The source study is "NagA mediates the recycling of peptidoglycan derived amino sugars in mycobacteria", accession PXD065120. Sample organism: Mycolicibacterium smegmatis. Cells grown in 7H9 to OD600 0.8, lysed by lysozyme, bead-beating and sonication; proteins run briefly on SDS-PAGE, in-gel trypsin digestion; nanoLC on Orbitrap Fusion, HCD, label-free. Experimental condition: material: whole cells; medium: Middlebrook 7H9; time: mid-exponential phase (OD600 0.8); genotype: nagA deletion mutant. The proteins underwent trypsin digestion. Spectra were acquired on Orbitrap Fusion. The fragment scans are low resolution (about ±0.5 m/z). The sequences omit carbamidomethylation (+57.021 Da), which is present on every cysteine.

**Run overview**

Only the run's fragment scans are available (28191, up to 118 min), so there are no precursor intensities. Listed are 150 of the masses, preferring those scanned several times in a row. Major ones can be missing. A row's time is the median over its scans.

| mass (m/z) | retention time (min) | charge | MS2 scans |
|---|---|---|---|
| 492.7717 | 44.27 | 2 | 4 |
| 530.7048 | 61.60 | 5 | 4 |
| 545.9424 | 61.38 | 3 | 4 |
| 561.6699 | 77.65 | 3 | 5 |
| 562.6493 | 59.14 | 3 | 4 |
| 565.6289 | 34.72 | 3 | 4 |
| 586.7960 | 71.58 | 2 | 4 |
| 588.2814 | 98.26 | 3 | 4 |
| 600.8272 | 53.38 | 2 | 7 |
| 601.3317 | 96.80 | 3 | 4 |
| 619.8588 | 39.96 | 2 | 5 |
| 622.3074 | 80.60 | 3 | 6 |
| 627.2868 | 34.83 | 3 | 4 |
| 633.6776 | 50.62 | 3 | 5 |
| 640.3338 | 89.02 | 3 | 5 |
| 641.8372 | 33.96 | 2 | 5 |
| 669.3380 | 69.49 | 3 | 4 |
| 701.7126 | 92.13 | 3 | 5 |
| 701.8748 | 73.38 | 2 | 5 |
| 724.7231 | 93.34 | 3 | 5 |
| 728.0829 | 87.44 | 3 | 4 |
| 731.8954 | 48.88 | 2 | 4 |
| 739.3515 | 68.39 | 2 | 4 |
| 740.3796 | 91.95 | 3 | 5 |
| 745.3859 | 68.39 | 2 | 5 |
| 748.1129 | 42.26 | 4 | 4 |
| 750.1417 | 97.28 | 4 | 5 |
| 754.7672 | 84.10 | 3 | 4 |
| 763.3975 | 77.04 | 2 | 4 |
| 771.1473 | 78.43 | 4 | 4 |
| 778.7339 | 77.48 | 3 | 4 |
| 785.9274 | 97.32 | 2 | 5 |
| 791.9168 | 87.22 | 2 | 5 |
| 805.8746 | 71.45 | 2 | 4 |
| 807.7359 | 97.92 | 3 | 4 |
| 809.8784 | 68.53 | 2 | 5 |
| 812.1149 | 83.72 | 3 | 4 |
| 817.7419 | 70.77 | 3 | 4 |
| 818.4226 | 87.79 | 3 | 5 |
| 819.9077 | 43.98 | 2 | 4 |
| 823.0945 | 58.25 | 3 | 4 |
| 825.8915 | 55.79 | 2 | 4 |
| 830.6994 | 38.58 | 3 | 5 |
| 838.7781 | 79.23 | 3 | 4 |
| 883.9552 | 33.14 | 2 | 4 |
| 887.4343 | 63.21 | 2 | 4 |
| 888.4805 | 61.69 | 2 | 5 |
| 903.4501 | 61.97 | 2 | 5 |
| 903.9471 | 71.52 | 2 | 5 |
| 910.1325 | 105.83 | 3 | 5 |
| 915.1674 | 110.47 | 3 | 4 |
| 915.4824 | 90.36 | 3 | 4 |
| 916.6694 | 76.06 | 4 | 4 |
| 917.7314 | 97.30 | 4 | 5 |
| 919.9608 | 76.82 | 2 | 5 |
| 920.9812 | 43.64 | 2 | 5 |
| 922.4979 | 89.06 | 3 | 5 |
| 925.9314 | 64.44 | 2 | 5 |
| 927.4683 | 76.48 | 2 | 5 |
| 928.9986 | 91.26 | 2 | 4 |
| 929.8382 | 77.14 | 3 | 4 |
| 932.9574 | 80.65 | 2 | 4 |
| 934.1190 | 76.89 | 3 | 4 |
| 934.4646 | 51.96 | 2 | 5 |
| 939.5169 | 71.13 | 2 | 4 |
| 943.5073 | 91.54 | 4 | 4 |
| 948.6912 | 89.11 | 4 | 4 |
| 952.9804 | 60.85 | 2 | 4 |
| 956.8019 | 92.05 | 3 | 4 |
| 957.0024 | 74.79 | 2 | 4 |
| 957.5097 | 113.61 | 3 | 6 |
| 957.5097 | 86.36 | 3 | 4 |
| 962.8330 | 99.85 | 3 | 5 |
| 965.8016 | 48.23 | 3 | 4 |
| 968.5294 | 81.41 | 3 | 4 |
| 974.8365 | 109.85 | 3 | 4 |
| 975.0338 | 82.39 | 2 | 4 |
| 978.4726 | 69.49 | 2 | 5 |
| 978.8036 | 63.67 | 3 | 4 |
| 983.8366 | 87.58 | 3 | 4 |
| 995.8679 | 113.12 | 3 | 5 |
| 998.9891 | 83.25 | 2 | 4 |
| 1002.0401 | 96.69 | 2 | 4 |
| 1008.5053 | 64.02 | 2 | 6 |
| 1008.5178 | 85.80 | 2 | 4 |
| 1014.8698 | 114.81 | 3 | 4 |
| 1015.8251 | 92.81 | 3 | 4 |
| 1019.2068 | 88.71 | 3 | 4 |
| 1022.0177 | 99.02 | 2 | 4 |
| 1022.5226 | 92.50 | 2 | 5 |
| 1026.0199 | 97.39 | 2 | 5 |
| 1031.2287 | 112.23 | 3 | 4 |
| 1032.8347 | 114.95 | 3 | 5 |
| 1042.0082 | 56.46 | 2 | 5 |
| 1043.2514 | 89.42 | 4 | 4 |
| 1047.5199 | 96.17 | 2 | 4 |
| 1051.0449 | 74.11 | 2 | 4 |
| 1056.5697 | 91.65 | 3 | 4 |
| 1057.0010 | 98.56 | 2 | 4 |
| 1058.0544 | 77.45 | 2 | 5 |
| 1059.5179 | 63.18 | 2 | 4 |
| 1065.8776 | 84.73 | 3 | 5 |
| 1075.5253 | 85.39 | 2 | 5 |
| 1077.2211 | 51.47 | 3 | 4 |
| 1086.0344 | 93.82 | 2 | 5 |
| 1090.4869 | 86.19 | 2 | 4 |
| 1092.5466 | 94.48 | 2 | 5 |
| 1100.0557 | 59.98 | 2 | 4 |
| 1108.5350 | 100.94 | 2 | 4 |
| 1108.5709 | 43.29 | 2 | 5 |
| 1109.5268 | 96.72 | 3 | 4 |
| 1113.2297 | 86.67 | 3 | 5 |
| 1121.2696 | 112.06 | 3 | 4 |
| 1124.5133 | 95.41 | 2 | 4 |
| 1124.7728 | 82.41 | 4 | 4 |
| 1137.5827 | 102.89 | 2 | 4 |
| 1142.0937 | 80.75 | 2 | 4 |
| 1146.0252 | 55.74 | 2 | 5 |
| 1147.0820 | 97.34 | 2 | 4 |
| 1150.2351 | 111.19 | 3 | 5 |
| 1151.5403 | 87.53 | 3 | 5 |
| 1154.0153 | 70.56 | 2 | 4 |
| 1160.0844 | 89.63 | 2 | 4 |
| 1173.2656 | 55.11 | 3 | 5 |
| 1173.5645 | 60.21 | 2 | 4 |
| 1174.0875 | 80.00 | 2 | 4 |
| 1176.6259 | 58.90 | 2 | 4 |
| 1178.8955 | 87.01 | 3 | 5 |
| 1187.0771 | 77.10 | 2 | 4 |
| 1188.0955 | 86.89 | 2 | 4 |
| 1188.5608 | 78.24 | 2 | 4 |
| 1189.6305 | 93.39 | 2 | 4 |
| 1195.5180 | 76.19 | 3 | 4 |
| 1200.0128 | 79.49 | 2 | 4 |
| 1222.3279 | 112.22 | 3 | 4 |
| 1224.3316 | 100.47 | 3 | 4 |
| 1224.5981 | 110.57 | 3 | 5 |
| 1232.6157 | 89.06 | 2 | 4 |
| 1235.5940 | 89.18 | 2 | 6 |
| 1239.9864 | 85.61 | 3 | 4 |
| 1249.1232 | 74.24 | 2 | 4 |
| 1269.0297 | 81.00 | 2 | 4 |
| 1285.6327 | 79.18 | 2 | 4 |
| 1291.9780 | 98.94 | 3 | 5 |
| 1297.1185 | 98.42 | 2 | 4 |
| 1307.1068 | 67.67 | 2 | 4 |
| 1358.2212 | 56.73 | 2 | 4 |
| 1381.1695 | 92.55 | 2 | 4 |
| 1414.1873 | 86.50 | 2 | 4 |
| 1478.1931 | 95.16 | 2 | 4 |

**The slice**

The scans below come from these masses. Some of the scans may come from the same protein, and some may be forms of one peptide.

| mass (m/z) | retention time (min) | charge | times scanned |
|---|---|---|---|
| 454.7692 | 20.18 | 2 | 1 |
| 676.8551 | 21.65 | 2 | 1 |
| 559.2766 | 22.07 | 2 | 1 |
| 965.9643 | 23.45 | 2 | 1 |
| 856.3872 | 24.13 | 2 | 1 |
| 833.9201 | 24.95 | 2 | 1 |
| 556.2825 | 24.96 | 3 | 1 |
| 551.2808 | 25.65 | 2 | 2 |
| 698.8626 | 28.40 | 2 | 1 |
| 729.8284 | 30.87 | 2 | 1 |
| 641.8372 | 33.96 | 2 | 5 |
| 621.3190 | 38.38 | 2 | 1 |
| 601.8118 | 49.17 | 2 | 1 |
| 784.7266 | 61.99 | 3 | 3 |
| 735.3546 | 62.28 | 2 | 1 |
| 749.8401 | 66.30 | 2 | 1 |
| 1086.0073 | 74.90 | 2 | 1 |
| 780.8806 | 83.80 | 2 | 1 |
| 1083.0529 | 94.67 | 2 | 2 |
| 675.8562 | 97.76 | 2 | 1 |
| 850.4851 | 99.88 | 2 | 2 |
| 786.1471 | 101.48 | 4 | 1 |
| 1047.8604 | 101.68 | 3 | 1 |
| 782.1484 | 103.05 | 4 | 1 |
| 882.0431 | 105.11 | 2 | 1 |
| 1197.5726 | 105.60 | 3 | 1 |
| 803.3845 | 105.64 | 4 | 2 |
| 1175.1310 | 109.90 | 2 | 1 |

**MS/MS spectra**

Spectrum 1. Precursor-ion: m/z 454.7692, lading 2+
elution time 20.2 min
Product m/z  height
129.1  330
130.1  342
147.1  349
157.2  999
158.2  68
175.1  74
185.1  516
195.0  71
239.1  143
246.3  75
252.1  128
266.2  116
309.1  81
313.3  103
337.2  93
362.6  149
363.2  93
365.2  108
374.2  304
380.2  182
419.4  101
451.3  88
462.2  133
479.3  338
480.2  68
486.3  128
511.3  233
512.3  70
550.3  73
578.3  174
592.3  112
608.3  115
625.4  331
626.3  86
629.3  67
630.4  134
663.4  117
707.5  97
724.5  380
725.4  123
Suggested sequence: ALVNHGAVK - almost certain
Identified fragments: 157.2 a2 | 185.1 b2 | 724.5 y7 | 147.1 y1 | 130.1 y1-NH3 | 625.4 y6 | 129.1 y1-H2O | 374.2 y4 | 511.3 y5 | 380.2 b4-H2O | 725.4 y7 iso1 | 663.4 b7 | 266.2 b3-H2O | 592.3 b6 | 313.3 y6++ | 419.4 y8++ | 626.3 y6 iso1 | 246.3 y2 | 512.3 y5 iso1

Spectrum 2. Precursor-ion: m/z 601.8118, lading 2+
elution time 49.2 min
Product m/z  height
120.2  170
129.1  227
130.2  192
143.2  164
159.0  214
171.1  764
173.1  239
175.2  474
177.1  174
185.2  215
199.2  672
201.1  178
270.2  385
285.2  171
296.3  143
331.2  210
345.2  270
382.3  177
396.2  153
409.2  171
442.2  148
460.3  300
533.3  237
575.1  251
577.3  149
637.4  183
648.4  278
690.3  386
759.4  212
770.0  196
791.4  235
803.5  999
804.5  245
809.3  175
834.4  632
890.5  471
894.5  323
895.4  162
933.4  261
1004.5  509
Suggested sequence: VVAVWDEAGTR - almost certain
Identified fragments: 171.1 a2 | 199.2 b2 | 834.4 y7 | 1004.5 y9 | 175.2 y1 | 270.2 b3 | 648.4 y6 | 933.4 y8 | 533.3 y5 | 159.0 W immonium

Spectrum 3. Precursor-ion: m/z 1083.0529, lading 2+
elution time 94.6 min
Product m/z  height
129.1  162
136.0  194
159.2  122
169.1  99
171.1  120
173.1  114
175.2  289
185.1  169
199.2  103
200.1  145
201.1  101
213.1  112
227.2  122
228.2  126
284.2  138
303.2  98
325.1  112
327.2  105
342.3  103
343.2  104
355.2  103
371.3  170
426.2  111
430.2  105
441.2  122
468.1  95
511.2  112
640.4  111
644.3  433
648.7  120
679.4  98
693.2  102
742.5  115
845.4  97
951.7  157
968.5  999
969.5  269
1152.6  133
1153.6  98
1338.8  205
Suggested sequence: AVLSNDQVDAALPNLPGWER - highly likely
Identified fragments: 968.5 y8 | 644.3 y5 | 175.2 y1 | 969.5 y8 iso1 | 1338.8 y12 | 371.3 b4 | 284.2 b3 | 1152.6 y10 | 159.2 W immonium | 171.1 b2 | 343.2 a4 | 1153.6 y10 iso1 | 468.1 b5-NH3

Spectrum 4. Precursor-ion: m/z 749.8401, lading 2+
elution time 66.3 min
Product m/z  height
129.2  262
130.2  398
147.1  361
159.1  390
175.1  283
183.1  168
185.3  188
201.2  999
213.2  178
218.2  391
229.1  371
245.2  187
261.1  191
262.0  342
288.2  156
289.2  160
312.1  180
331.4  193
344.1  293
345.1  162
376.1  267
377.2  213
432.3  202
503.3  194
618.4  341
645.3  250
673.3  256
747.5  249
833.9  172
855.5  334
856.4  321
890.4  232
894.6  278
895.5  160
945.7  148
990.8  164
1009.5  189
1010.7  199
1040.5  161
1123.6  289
Suggested sequence: DIM(+15.99)NDFEDATIAK - almost certain
Identified fragments: 201.2 a2 | 218.2 y2 | 229.1 b2 | 147.1 y1 | 618.4 y6 | 1123.6 y10 | 894.6 y8 | 376.1 b3 | 129.2 y1-H2O | 747.5 y7 | 432.3 y4 | 503.3 y5 | 331.4 y3 | 1009.5 y9 | 895.5 y8 iso1

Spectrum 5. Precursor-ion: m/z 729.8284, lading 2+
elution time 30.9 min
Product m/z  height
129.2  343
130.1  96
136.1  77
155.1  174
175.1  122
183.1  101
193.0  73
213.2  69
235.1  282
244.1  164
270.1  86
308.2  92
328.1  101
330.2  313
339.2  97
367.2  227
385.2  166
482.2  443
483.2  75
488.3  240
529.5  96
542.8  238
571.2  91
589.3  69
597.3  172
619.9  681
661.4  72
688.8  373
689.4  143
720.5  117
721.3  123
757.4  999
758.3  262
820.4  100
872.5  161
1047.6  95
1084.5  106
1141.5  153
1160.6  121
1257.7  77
Suggested sequence: GYPGPDDPATPSER - almost certain
Identified fragments: 757.4 y7 | 619.9 y12++ | 758.3 y7 iso1 | 488.3 y4 | 542.8 y10++ | 872.5 y8 | 1141.5 y11 | 175.1 y1 | 1084.5 y10 | 571.2 y5-H2O or y11++ | 136.1 Y immonium | 193.0 a2 | 589.3 y5

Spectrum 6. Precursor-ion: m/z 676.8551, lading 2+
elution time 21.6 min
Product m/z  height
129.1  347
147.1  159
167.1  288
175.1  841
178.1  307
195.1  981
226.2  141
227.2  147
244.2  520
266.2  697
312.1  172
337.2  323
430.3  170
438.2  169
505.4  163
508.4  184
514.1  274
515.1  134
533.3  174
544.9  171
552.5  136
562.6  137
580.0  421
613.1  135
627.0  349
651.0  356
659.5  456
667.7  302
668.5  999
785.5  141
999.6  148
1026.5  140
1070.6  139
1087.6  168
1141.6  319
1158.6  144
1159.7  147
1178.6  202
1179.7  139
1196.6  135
Suggested sequence: GHAATIENEVRR - almost certain
Identified fragments: 195.1 b2 | 175.1 y1 | 266.2 b3 | 580.0 y10++ | 337.2 b4 | 1141.6 y10-NH3 | 667.7 precursor-H2O++ | 167.1 a2 | 1178.6 b11 | 533.3 b6-H2O | 430.3 y3 | 438.2 b5 | 1087.6 y9 | 999.6 y8-NH3 | 1158.6 y10 | 785.5 y6-NH3 | 1070.6 y9-NH3 | 1179.7 b11 iso1

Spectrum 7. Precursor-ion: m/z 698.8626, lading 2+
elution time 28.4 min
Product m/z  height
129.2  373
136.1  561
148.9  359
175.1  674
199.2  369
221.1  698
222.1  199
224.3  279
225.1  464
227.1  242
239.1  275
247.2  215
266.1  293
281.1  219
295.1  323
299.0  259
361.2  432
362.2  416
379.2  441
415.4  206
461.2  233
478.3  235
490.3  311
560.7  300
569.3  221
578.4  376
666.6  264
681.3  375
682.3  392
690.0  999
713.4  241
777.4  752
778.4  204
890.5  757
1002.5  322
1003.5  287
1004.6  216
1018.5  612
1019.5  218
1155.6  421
Suggested sequence: QLHQLGLESSER - almost certain
Identified fragments: 690.0 precursor-H2O++ | 890.5 y8 | 777.4 y7 | 175.1 y1 | 1018.5 y9 | 225.1 b2-NH3 | 379.2 b3 | 361.2 b3-H2O or y6++ | 1155.6 y10 | 578.4 y10++ | 490.3 b4-NH3 | 224.3 b2-H2O | 478.3 y4 | 461.2 y4-NH3 | 1019.5 y9 iso1 | 778.4 y7 iso1

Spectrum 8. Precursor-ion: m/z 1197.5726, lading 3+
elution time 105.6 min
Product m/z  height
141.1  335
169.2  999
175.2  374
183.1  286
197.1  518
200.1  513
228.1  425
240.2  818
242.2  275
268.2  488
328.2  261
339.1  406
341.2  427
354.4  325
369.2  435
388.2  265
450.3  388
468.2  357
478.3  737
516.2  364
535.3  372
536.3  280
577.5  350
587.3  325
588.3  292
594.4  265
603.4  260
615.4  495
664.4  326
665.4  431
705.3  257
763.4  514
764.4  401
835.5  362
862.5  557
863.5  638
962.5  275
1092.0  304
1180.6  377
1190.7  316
Suggested sequence: VPAAEFVELSDAGHTAAGDDNDAFTQVVVEFVNR - highly likely
Identified fragments: 169.2 a2 | 240.2 a3 | 862.5 y7 | 197.1 b2 | 763.4 y6 | 615.4 b6 | 268.2 b3 | 339.1 b4 | 450.3 b5-H2O | 175.2 y1 | 535.3 y4 | 468.2 b5 | 664.4 y5 | 1190.7 y10 | 1092.0 b22++ | 388.2 y3 | 705.3 y12++

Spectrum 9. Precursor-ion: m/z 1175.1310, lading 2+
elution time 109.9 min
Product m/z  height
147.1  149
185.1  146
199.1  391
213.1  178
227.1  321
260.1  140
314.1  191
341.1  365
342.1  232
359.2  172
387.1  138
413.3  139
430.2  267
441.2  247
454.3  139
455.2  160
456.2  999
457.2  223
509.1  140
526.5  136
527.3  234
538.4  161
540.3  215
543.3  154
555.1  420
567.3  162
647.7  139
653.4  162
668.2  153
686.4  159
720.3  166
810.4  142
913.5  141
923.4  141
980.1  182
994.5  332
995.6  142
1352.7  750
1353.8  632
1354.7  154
Suggested sequence: LLSEPDQDVPDEVVQAAIAVLK - highly likely
Identified fragments: 1352.7 y13 | 1353.8 y13 iso1 | 199.1 a2 | 341.1 y3-H2O | 227.1 b2 | 430.2 y4 | 540.3 b5 | 314.1 b3 | 359.2 y3 | 543.3 y5 | 147.1 y1 | 260.1 y2

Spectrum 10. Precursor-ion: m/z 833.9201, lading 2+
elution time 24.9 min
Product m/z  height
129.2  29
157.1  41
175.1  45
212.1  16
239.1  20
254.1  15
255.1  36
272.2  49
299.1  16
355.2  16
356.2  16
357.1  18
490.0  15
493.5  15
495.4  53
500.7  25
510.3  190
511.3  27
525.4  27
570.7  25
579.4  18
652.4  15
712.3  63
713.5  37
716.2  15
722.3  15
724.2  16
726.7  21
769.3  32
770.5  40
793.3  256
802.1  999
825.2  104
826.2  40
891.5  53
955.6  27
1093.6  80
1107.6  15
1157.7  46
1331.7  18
Suggested sequence: RPVAVM(+15.99)GLDSDTHPR - highly likely
Identified fragments: 510.3 y4 | 825.2 precursor-H2O++ | 712.3 y6 | 495.4 a5 | 272.2 y2 | 1157.7 b11 | 175.1 y1 | 157.1 y1-H2O | 713.5 y6 iso1 | 255.1 y2-NH3 | 129.2 a1 | 955.6 b9 | 511.3 y4 iso1

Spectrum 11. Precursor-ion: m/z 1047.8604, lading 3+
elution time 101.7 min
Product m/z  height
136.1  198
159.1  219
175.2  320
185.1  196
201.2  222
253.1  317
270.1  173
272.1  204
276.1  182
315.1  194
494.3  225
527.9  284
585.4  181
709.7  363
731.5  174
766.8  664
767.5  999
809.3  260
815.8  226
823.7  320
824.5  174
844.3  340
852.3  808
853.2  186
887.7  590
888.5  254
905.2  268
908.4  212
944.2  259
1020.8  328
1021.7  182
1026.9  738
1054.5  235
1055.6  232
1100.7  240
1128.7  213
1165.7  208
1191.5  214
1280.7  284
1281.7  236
Suggested sequence: IRPSTIAAEDLLHDIGAISM(+15.99)IGSDAQAM(+15.99)GR - highly likely
Identified fragments: 852.3 b16++ | 766.8 b14++ | 887.7 b17++ | 709.7 b13++ | 175.2 y1 | 823.7 b15++ | 253.1 b2-NH3 | 527.9 b10++ | 1280.7 b12 | 944.2 b18++ | 1281.7 b12 iso1 | 1054.5 b10 | 908.4 y9 | 270.1 b2

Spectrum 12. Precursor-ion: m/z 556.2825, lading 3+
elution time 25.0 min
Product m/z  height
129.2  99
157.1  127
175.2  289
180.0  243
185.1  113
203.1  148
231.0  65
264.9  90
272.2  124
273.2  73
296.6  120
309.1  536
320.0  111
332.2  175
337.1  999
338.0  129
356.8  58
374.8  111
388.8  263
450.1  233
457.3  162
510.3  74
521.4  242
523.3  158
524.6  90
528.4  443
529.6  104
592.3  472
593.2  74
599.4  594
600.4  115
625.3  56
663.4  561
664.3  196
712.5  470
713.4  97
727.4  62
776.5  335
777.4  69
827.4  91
Same neutral mass as scan 10, at another charge and at about the same time. Recurring here: scan 10's y1, y2, y4 and y6.
Suggested sequence: RPVAVM(+15.99)GLDSDTHPR - almost certain
Identified fragments: 712.5 y6 | 175.2 y1 | 523.3 b5 | 157.1 y1-H2O | 272.2 y2 | 129.2 a1 | 713.4 y6 iso1 | 827.4 y7 | 510.3 y4 | 727.4 b7 | 356.8 y6++ | 625.3 y5

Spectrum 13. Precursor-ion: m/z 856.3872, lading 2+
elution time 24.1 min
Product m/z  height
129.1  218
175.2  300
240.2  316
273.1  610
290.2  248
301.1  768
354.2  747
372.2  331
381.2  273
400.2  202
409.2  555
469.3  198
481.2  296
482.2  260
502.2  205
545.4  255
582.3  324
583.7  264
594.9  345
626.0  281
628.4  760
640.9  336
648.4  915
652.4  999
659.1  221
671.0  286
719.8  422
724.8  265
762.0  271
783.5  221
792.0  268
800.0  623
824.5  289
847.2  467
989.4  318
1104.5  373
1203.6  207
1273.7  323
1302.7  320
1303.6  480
Suggested sequence: VSGGEEEHGHLEEFR - about even; else EAAHPTTGDESLPDDR as its M+1 isotope - less likely
Identified fragments, assuming the first: 301.1 b4 | 273.1 a4 | 847.2 precursor-H2O++ | 175.2 y1

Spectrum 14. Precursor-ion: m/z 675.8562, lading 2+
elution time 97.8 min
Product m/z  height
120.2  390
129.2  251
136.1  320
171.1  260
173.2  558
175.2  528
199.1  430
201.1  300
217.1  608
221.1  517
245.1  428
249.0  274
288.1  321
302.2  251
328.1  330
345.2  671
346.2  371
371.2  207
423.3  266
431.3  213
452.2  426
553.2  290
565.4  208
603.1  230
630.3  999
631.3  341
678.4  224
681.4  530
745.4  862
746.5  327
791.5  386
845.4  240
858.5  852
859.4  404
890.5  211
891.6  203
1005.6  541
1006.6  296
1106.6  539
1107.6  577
Suggested sequence: FPTFLDGIDAVR - almost certain
Identified fragments: 630.3 y6 | 745.4 y7 | 858.5 y8 | 345.2 y3 | 217.1 a2 | 1005.6 y9 | 1106.6 y10 | 175.2 y1 | 245.1 b2 | 859.4 y8 iso1 | 631.3 y6 iso1 | 328.1 b3-H2O | 746.5 y7 iso1

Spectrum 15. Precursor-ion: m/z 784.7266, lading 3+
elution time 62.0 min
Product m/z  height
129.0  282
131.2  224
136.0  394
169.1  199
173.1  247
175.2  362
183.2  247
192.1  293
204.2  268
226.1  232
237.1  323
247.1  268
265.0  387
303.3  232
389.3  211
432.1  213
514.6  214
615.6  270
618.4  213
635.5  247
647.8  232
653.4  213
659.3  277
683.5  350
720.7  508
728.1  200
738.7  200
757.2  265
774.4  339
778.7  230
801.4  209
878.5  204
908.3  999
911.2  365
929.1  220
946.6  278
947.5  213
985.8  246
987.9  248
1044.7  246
Suggested sequence: YTICPAVAHGLDHEIGSVEVGK - almost certain
Identified fragments: 908.3 y18++ | 136.0 Y immonium | 265.0 b2 | 911.2 b17++ | 774.4 y15++ | 237.1 a2 | 659.3 y19+++ | 247.1 b2-H2O | 204.2 y2 | 635.5 b5 | 1044.7 y20++ | 303.3 y3 | 432.1 y4 | 618.4 y6

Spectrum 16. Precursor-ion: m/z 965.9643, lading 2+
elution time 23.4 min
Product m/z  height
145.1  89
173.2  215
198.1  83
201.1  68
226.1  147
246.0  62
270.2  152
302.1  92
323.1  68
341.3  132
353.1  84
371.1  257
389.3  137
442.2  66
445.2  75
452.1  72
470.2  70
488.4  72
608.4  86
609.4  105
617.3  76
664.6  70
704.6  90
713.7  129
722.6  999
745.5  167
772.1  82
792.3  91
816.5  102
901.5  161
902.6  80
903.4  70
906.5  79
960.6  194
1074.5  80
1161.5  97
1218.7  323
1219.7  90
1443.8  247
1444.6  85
Suggested sequence: TAESVPQGSNGSAGATAAQAR - almost certain
Identified fragments: 722.6 y16++ | 1218.7 y14 | 371.1 b4-H2O | 1443.8 y16 | 173.2 b2 | 960.6 y11 | 745.5 y8 | 389.3 b4 | 816.5 y9 | 1161.5 y13 | 302.1 b3 | 1219.7 y14 iso1 | 145.1 a2 | 1444.6 y16 iso1 | 772.1 y17++ | 1074.5 y12 | 906.5 y20-H2O++ | 617.3 y6 | 445.2 y4 | 488.4 b5 | 452.1 y10++ | 470.2 b5-H2O

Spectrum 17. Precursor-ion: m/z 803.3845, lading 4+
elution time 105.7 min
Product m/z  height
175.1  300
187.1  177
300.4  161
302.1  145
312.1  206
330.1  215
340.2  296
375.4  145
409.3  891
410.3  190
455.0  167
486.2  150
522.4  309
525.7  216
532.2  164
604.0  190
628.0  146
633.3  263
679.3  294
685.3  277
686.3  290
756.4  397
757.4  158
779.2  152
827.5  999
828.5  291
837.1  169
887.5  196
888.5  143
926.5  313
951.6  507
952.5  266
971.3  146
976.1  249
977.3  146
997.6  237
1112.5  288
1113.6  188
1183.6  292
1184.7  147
Suggested sequence: IRDFM(+15.99)ASNVDGFDTLEEAADAVAAYLPHR - almost certain
Identified fragments: 827.5 y7 | 409.3 y3 | 951.6 b8 | 756.4 y6 | 926.5 y8 | 522.4 y4 | 175.1 y1 | 340.2 b5++ | 679.3 b5 | 1183.6 y11 | 828.5 y7 iso1 | 1112.5 y10 | 685.3 y5 or b12++ | 952.5 b8 iso1 | 997.6 y9 | 525.7 b9++ | 312.1 y2 | 410.3 y3 iso1 | 1113.6 y10 iso1 | 532.2 b4 | 757.4 y6 iso1 | 1184.7 y11 iso1 | 628.0 y12++

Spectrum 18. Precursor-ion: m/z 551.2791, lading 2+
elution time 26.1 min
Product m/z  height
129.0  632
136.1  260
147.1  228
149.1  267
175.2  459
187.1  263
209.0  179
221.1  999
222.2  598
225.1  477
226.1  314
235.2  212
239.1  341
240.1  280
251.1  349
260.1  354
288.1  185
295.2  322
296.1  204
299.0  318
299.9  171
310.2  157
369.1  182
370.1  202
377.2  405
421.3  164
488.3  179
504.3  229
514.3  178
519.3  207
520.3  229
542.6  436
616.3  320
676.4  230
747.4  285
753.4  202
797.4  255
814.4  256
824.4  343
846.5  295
Suggested sequence: TWQTAHVMK - almost certain
Identified fragments: 129.0 y1-H2O | 542.6 precursor-H2O++ | 377.2 y3 | 260.1 a2 | 824.4 b7 | 814.4 y7 | 797.4 y7-NH3 | 147.1 y1 | 288.1 b2 | 514.3 y4

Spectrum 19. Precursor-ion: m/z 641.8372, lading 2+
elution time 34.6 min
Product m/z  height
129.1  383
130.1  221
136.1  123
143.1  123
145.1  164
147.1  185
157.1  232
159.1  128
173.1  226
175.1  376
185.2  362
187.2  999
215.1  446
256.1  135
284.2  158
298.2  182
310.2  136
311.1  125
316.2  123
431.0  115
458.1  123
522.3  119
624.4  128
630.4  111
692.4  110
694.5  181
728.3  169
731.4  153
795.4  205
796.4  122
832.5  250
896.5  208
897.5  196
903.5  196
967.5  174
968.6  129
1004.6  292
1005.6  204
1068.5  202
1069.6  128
Suggested sequence: TLTATTAM(+15.99)TLSR - almost certain
Identified fragments: 187.2 a2 | 215.1 b2 | 175.1 y1 | 157.1 y1-H2O | 896.5 y8 | 795.4 y7 | 1068.5 y10 | 298.2 b3-H2O | 694.5 y6 | 967.5 y9 | 968.6 y9 iso1 | 1069.6 y10 iso1 | 316.2 b3 | 796.4 y7 iso1

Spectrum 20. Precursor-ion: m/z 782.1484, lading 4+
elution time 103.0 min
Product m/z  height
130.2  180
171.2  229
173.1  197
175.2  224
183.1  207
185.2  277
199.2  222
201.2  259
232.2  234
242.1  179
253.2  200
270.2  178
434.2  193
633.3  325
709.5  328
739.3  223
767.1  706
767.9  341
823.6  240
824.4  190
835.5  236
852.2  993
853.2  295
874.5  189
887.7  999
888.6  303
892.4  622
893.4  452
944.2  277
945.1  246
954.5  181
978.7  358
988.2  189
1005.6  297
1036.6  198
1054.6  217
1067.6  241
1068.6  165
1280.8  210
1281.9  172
Compared with scan 11, this peptide measures about 15.99 Da lighter. Recurring here: scan 11's b12, b13++, b14++, b15++, b16++, b17++, b18++ and y1. Moved by the same mass: that scan's y9 to 892.4.
Suggested sequence: IRPSTIAAEDLLHDIGAISM(+15.99)IGSDAQAMGR - almost certain
Identified fragments: 887.7 b17++ | 852.2 b16++ | 767.1 b14++ | 892.4 y9 | 893.4 y9 iso1 | 978.7 b19-H2O++ | 709.5 b13++ | 633.3 y6 | 1005.6 y10 | 944.2 b18++ | 823.6 b15++ | 835.5 y8 | 232.2 y2 | 175.2 y1 | 739.3 b7 | 1054.6 b10 | 1280.8 b12 | 253.2 b2-NH3 | 1036.6 y20++ or b10-H2O | 434.2 y4 | 874.5 y9-H2O | 270.2 b2 | 1281.9 b12 iso1

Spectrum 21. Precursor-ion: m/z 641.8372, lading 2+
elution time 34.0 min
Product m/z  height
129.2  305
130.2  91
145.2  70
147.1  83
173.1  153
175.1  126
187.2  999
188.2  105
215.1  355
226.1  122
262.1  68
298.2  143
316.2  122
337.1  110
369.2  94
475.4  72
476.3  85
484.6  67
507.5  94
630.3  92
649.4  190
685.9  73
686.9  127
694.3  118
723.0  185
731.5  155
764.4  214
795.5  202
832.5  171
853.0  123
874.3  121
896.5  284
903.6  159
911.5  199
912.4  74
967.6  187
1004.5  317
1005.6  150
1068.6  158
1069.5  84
The same precursor as scan 19. Shared peaks include scan 19's b2, b3, y1, y6, y7, y8, y9 and y10.
Suggested sequence: TLTATTAM(+15.99)TLSR - almost certain
Identified fragments: 187.2 a2 | 215.1 b2 | 896.5 y8 | 795.5 y7 | 967.6 y9 | 1068.6 y10 | 298.2 b3-H2O | 175.1 y1 | 316.2 b3 | 694.3 y6 | 369.2 b4-H2O | 476.3 y4 | 1069.5 y10 iso1 | 475.4 y9-H2O++ | 262.1 y2 | 484.6 y9++

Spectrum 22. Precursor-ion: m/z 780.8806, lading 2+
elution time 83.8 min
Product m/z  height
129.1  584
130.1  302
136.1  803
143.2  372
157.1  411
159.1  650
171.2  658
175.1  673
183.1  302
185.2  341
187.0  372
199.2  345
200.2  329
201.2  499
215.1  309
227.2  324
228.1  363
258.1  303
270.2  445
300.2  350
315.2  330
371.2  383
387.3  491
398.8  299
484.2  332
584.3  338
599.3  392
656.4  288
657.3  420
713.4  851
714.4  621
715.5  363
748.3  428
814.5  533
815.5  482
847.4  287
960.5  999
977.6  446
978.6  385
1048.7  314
Suggested sequence: GVDDLTLVGDEWNK - highly likely
Identified fragments: 960.5 y8 | 159.1 W immonium | 129.1 a2 | 387.3 b4 | 748.3 y6 | 157.1 b2 | 847.4 y7

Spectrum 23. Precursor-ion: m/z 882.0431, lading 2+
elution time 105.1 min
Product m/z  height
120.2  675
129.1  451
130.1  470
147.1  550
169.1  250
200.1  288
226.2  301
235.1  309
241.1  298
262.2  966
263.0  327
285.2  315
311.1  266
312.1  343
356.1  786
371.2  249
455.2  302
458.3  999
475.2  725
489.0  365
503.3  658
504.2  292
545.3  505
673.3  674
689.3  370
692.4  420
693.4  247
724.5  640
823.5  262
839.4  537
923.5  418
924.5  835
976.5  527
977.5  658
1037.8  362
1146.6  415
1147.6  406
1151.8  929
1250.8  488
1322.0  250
Suggested sequence: LEQAAVNLTVPILLIR - almost certain
Identified fragments: 1151.8 y10 | 924.5 y8 | 724.5 y6 | 839.4 b8 | 1250.8 y11 | 923.5 b9-NH3 | 1037.8 y9 | 823.5 y7 | 1322.0 y12 | 371.2 b3

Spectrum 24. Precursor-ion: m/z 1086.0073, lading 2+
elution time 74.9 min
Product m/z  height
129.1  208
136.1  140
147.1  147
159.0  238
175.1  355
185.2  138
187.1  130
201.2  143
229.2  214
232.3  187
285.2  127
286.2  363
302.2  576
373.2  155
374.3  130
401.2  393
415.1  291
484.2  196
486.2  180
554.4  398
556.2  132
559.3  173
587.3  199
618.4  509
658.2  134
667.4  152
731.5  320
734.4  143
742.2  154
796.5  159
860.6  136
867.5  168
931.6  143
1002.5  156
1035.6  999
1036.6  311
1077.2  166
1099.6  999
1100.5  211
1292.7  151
Suggested sequence: IDGEVWDEQPAAELPM(+15.99)AQR - almost certain
Identified fragments: 1099.6 y10 | 618.4 y5 | 286.2 b3 | 175.1 y1 | 731.5 y6 | 415.1 b4 | 159.0 W immonium | 229.2 b2 | 1100.5 y10 iso1 | 486.2 a5 | 1077.2 precursor-H2O++ | 1002.5 y9 | 201.2 a2 | 931.6 y8 | 860.6 y7 | 374.3 y3 | 285.2 y2-H2O

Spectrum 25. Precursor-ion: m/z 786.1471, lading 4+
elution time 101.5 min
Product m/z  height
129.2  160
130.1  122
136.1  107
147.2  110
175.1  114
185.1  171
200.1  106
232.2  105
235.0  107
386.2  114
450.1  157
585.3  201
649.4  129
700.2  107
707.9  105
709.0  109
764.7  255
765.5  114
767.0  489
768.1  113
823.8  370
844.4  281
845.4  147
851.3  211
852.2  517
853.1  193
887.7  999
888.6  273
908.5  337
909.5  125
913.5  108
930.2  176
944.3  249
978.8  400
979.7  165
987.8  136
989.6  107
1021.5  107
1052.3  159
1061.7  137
Same neutral mass as scan 11, at another charge and at about the same time. The peaks in common include scan 11's b14++, b15++, b16++, b17++, b18++, y1 and y9.
Suggested sequence: IRPSTIAAEDLLHDIGAISM(+15.99)IGSDAQAM(+15.99)GR - almost certain
Identified fragments: 887.7 b17++ | 852.2 b16++ | 767.0 b14++ | 978.8 b19-H2O++ | 823.8 b15++ | 908.5 y9 | 944.3 b18++ | 851.3 y8 | 1052.3 b20-H2O++ | 450.1 y4 | 987.8 b19++ | 649.4 y6 | 909.5 y9 iso1 | 175.1 y1 | 1021.5 y10 | 707.9 b20+++ | 232.2 y2

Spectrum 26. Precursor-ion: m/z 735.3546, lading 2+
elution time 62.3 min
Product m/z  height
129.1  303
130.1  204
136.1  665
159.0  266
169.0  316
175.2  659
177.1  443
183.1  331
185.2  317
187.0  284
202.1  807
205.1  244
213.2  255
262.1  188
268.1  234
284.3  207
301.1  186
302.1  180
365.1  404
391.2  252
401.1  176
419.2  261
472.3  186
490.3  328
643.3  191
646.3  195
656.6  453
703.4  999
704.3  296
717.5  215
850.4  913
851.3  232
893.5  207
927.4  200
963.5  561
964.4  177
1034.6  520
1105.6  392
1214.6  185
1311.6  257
Suggested sequence: SNYAALFGPTTGDR - almost certain
Identified fragments: 703.4 y7 | 850.4 y8 | 202.1 b2 | 136.1 Y immonium | 175.2 y1 | 963.5 y9 | 1034.6 y10 | 365.1 b3 | 1105.6 y11 | 490.3 b5-NH3 | 704.3 y7 iso1 | 419.2 b4-NH3 | 851.3 y8 iso1 | 893.5 a9 | 646.3 y6 | 964.4 y9 iso1

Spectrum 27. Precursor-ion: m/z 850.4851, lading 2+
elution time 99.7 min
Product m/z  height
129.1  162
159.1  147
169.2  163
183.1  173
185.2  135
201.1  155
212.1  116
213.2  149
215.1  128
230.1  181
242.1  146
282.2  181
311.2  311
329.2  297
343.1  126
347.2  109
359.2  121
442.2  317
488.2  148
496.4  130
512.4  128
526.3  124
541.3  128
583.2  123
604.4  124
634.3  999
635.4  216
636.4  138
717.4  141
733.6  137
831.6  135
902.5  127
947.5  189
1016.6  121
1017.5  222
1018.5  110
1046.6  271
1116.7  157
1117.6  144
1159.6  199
Suggested sequence: VTQLVLVDVVPNFEK - almost certain
Identified fragments: 634.3 y5 | 442.2 b4 | 311.2 b3-H2O | 329.2 b3 | 1046.6 y9 | 635.4 y5 iso1 | 1159.6 y10 | 947.5 y8 | 183.1 b2-H2O | 129.1 y1-H2O | 201.1 b2 | 541.3 b5

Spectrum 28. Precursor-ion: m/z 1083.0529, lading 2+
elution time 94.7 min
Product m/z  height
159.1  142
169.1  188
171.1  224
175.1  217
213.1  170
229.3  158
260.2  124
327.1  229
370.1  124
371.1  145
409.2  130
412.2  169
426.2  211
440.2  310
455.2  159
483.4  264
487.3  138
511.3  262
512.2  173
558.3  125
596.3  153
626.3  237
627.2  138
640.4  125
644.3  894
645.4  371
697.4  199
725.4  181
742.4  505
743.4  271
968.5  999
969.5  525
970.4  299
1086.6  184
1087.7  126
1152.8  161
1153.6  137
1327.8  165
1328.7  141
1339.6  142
Same precursor as scan 3 and at about the same time. The peaks in common include scan 3's b2, b4, y1, y5, y8 and y10.
Suggested sequence: AVLSNDQVDAALPNLPGWER - highly likely
Identified fragments: 968.5 y8 | 644.3 y5 | 969.5 y8 iso1 | 645.4 y5 iso1 | 626.3 y5-H2O | 171.1 b2 | 175.1 y1 | 1152.8 y10 | 371.1 b4 | 159.1 W immonium | 1153.6 y10 iso1

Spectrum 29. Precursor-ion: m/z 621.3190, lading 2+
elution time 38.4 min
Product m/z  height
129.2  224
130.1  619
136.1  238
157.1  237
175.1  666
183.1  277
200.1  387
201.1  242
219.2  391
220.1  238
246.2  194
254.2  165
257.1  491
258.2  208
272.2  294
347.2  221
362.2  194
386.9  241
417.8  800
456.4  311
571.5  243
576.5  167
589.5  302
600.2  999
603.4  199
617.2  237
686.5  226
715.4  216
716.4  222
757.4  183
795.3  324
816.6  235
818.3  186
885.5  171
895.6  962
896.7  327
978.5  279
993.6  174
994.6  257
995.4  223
Suggested sequence: AQM(+15.99)PLNDALPR - almost certain
Identified fragments: 895.6 y8 | 175.1 y1 | 200.1 b2 | 896.7 y8 iso1 | 456.4 y4 | 272.2 y2 | 183.1 b2-NH3 | 571.5 y5 | 157.1 y1-H2O | 347.2 b3 | 254.2 y2-H2O

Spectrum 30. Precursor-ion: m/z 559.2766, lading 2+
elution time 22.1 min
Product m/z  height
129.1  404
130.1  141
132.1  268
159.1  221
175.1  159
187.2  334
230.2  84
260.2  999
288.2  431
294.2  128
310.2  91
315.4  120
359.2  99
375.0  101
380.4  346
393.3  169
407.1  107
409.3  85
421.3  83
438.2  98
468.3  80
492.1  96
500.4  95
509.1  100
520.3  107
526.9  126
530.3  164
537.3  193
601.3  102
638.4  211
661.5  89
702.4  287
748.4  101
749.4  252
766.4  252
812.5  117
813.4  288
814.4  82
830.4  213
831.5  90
Relative to scan 18, the neutral mass is about 16.00 Da heavier. The peaks in common include scan 18's b2. Moved by the same mass: that scan's y3 to 393.3, y4 to 530.3, y7 to 830.4.
Suggested sequence: TWQTAHVM(+15.99)K - almost certain
Identified fragments: 260.2 a2 | 288.2 b2 | 129.1 y1-H2O | 813.4 y7-NH3 | 702.4 y6 | 159.1 W immonium | 830.4 y7 | 393.3 y3 | 530.3 y4 | 294.2 y2 | 812.5 y7-H2O | 601.3 y5 | 831.5 y7 iso1 | 814.4 y7-NH3 iso1

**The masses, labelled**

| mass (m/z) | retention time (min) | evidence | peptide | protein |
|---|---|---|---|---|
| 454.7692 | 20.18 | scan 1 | ALVNHGAVK | Alcohol dehydrogenase (A0QU20) |
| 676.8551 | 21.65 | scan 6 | GHAATIENEVRR | Cytochrome P450 51 (A0R4K2) |
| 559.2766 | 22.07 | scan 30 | TWQTAHVM(+15.99)K | ureC |
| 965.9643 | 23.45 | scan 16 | TAESVPQGSNGSAGATAAQAR | TetR-family transcriptional regulator (I7FZQ1) |
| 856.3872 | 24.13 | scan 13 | VSGGEEEHGHLEEFR (uncertain) | Cytochrome P450 51 (A0R4K2), if the peptide is right |
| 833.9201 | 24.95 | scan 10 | RPVAVM(+15.99)GLDSDTHPR | DNA 3'-5' helicase (I7GFW3) |
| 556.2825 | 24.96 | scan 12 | RPVAVM(+15.99)GLDSDTHPR | DNA 3'-5' helicase (I7GFW3) |
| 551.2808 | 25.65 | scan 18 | TWQTAHVMK | ureC |
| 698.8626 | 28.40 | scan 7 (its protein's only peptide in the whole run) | QLHQLGLESSER | Transcriptional regulator, PadR family protein (A0R7G5) (rests on one peptide) |
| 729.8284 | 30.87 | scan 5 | GYPGPDDPATPSER | Isochorismatase hydrolase (I7FGE6) |
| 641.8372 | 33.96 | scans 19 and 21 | TLTATTAM(+15.99)TLSR | TetR-family transcriptional regulator (I7FZQ1) |
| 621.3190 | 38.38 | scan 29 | AQM(+15.99)PLNDALPR | ureC |
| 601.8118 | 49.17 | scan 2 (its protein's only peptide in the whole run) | VVAVWDEAGTR | Hydrogenase assembly chaperone hypC/hupF (I7FZP4) (rests on one peptide) |
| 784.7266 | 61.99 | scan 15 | YTICPAVAHGLDHEIGSVEVGK | ureC |
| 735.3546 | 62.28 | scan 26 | SNYAALFGPTTGDR | ureC |
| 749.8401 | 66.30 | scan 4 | DIM(+15.99)NDFEDATIAK | TetR-family transcriptional regulator (I7FZQ1) |
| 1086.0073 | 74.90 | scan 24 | IDGEVWDEQPAAELPM(+15.99)AQR | ureC |
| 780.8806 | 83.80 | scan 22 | GVDDLTLVGDEWNK | Hydrolase, alpha/beta fold family protein (A0R2R7) |
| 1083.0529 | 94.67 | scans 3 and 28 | AVLSNDQVDAALPNLPGWER | MSMEG_5150 |
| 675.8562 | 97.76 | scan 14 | FPTFLDGIDAVR | MSMEG_5150 |
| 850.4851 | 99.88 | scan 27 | VTQLVLVDVVPNFEK | Hydrolase, alpha/beta fold family protein (A0R2R7) |
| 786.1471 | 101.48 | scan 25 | IRPSTIAAEDLLHDIGAISM(+15.99)IGSDAQAM(+15.99)GR | ureC |
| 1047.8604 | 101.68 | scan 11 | IRPSTIAAEDLLHDIGAISM(+15.99)IGSDAQAM(+15.99)GR | ureC |
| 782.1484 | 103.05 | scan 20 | IRPSTIAAEDLLHDIGAISM(+15.99)IGSDAQAMGR | ureC |
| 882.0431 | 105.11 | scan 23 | LEQAAVNLTVPILLIR | Hydrolase, alpha/beta fold family protein (A0R2R7) |
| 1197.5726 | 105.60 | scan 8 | VPAAEFVELSDAGHTAAGDDNDAFTQVVVEFVNR | Hydrolase, alpha/beta fold family protein (A0R2R7) |
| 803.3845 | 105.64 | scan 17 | IRDFM(+15.99)ASNVDGFDTLEEAADAVAAYLPHR | Hydrolase, alpha/beta fold family protein (A0R2R7) |
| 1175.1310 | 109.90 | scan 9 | LLSEPDQDVPDEVVQAAIAVLK | DNA 3'-5' helicase (I7GFW3) |

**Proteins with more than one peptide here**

- Scans 3, 14 and 28: 2 peptides of Putative pterin-4-alpha-carbinolamine dehydratase (MSMEG_5150, A0R2K7). These scans cover residues 2-21 and 32-43 of its 94 residues.
- Scans 4, 16, 19 and 21: 3 peptides of TetR-family transcriptional regulator (MSMEI_0981, I7FZQ1). These scans cover residues 8-28, 146-158 and 182-193 of its 225 residues.
- Scans 8, 17, 22, 23 and 27: 5 peptides of Hydrolase, alpha/beta fold family protein (MSMEG_5209, A0R2R7). These scans cover residues 15-28, 129-143, 149-177, 220-235 and 254-287 of its 287 residues.
- Scans 9, 10 and 12: 2 peptides of DNA 3'-5' helicase (MSMEI_5776, I7GFW3). These scans cover residues 555-576 and 583-597 of its 691 residues.
- Scans 11, 15, 18, 20, 24, 25, 26, 29 and 30: 6 peptides of Urease subunit alpha (ureC, A0QYE0). These scans cover residues 7-20, 344-373, 381-389, 417-438, 533-543 and 555-573 of its 577 residues.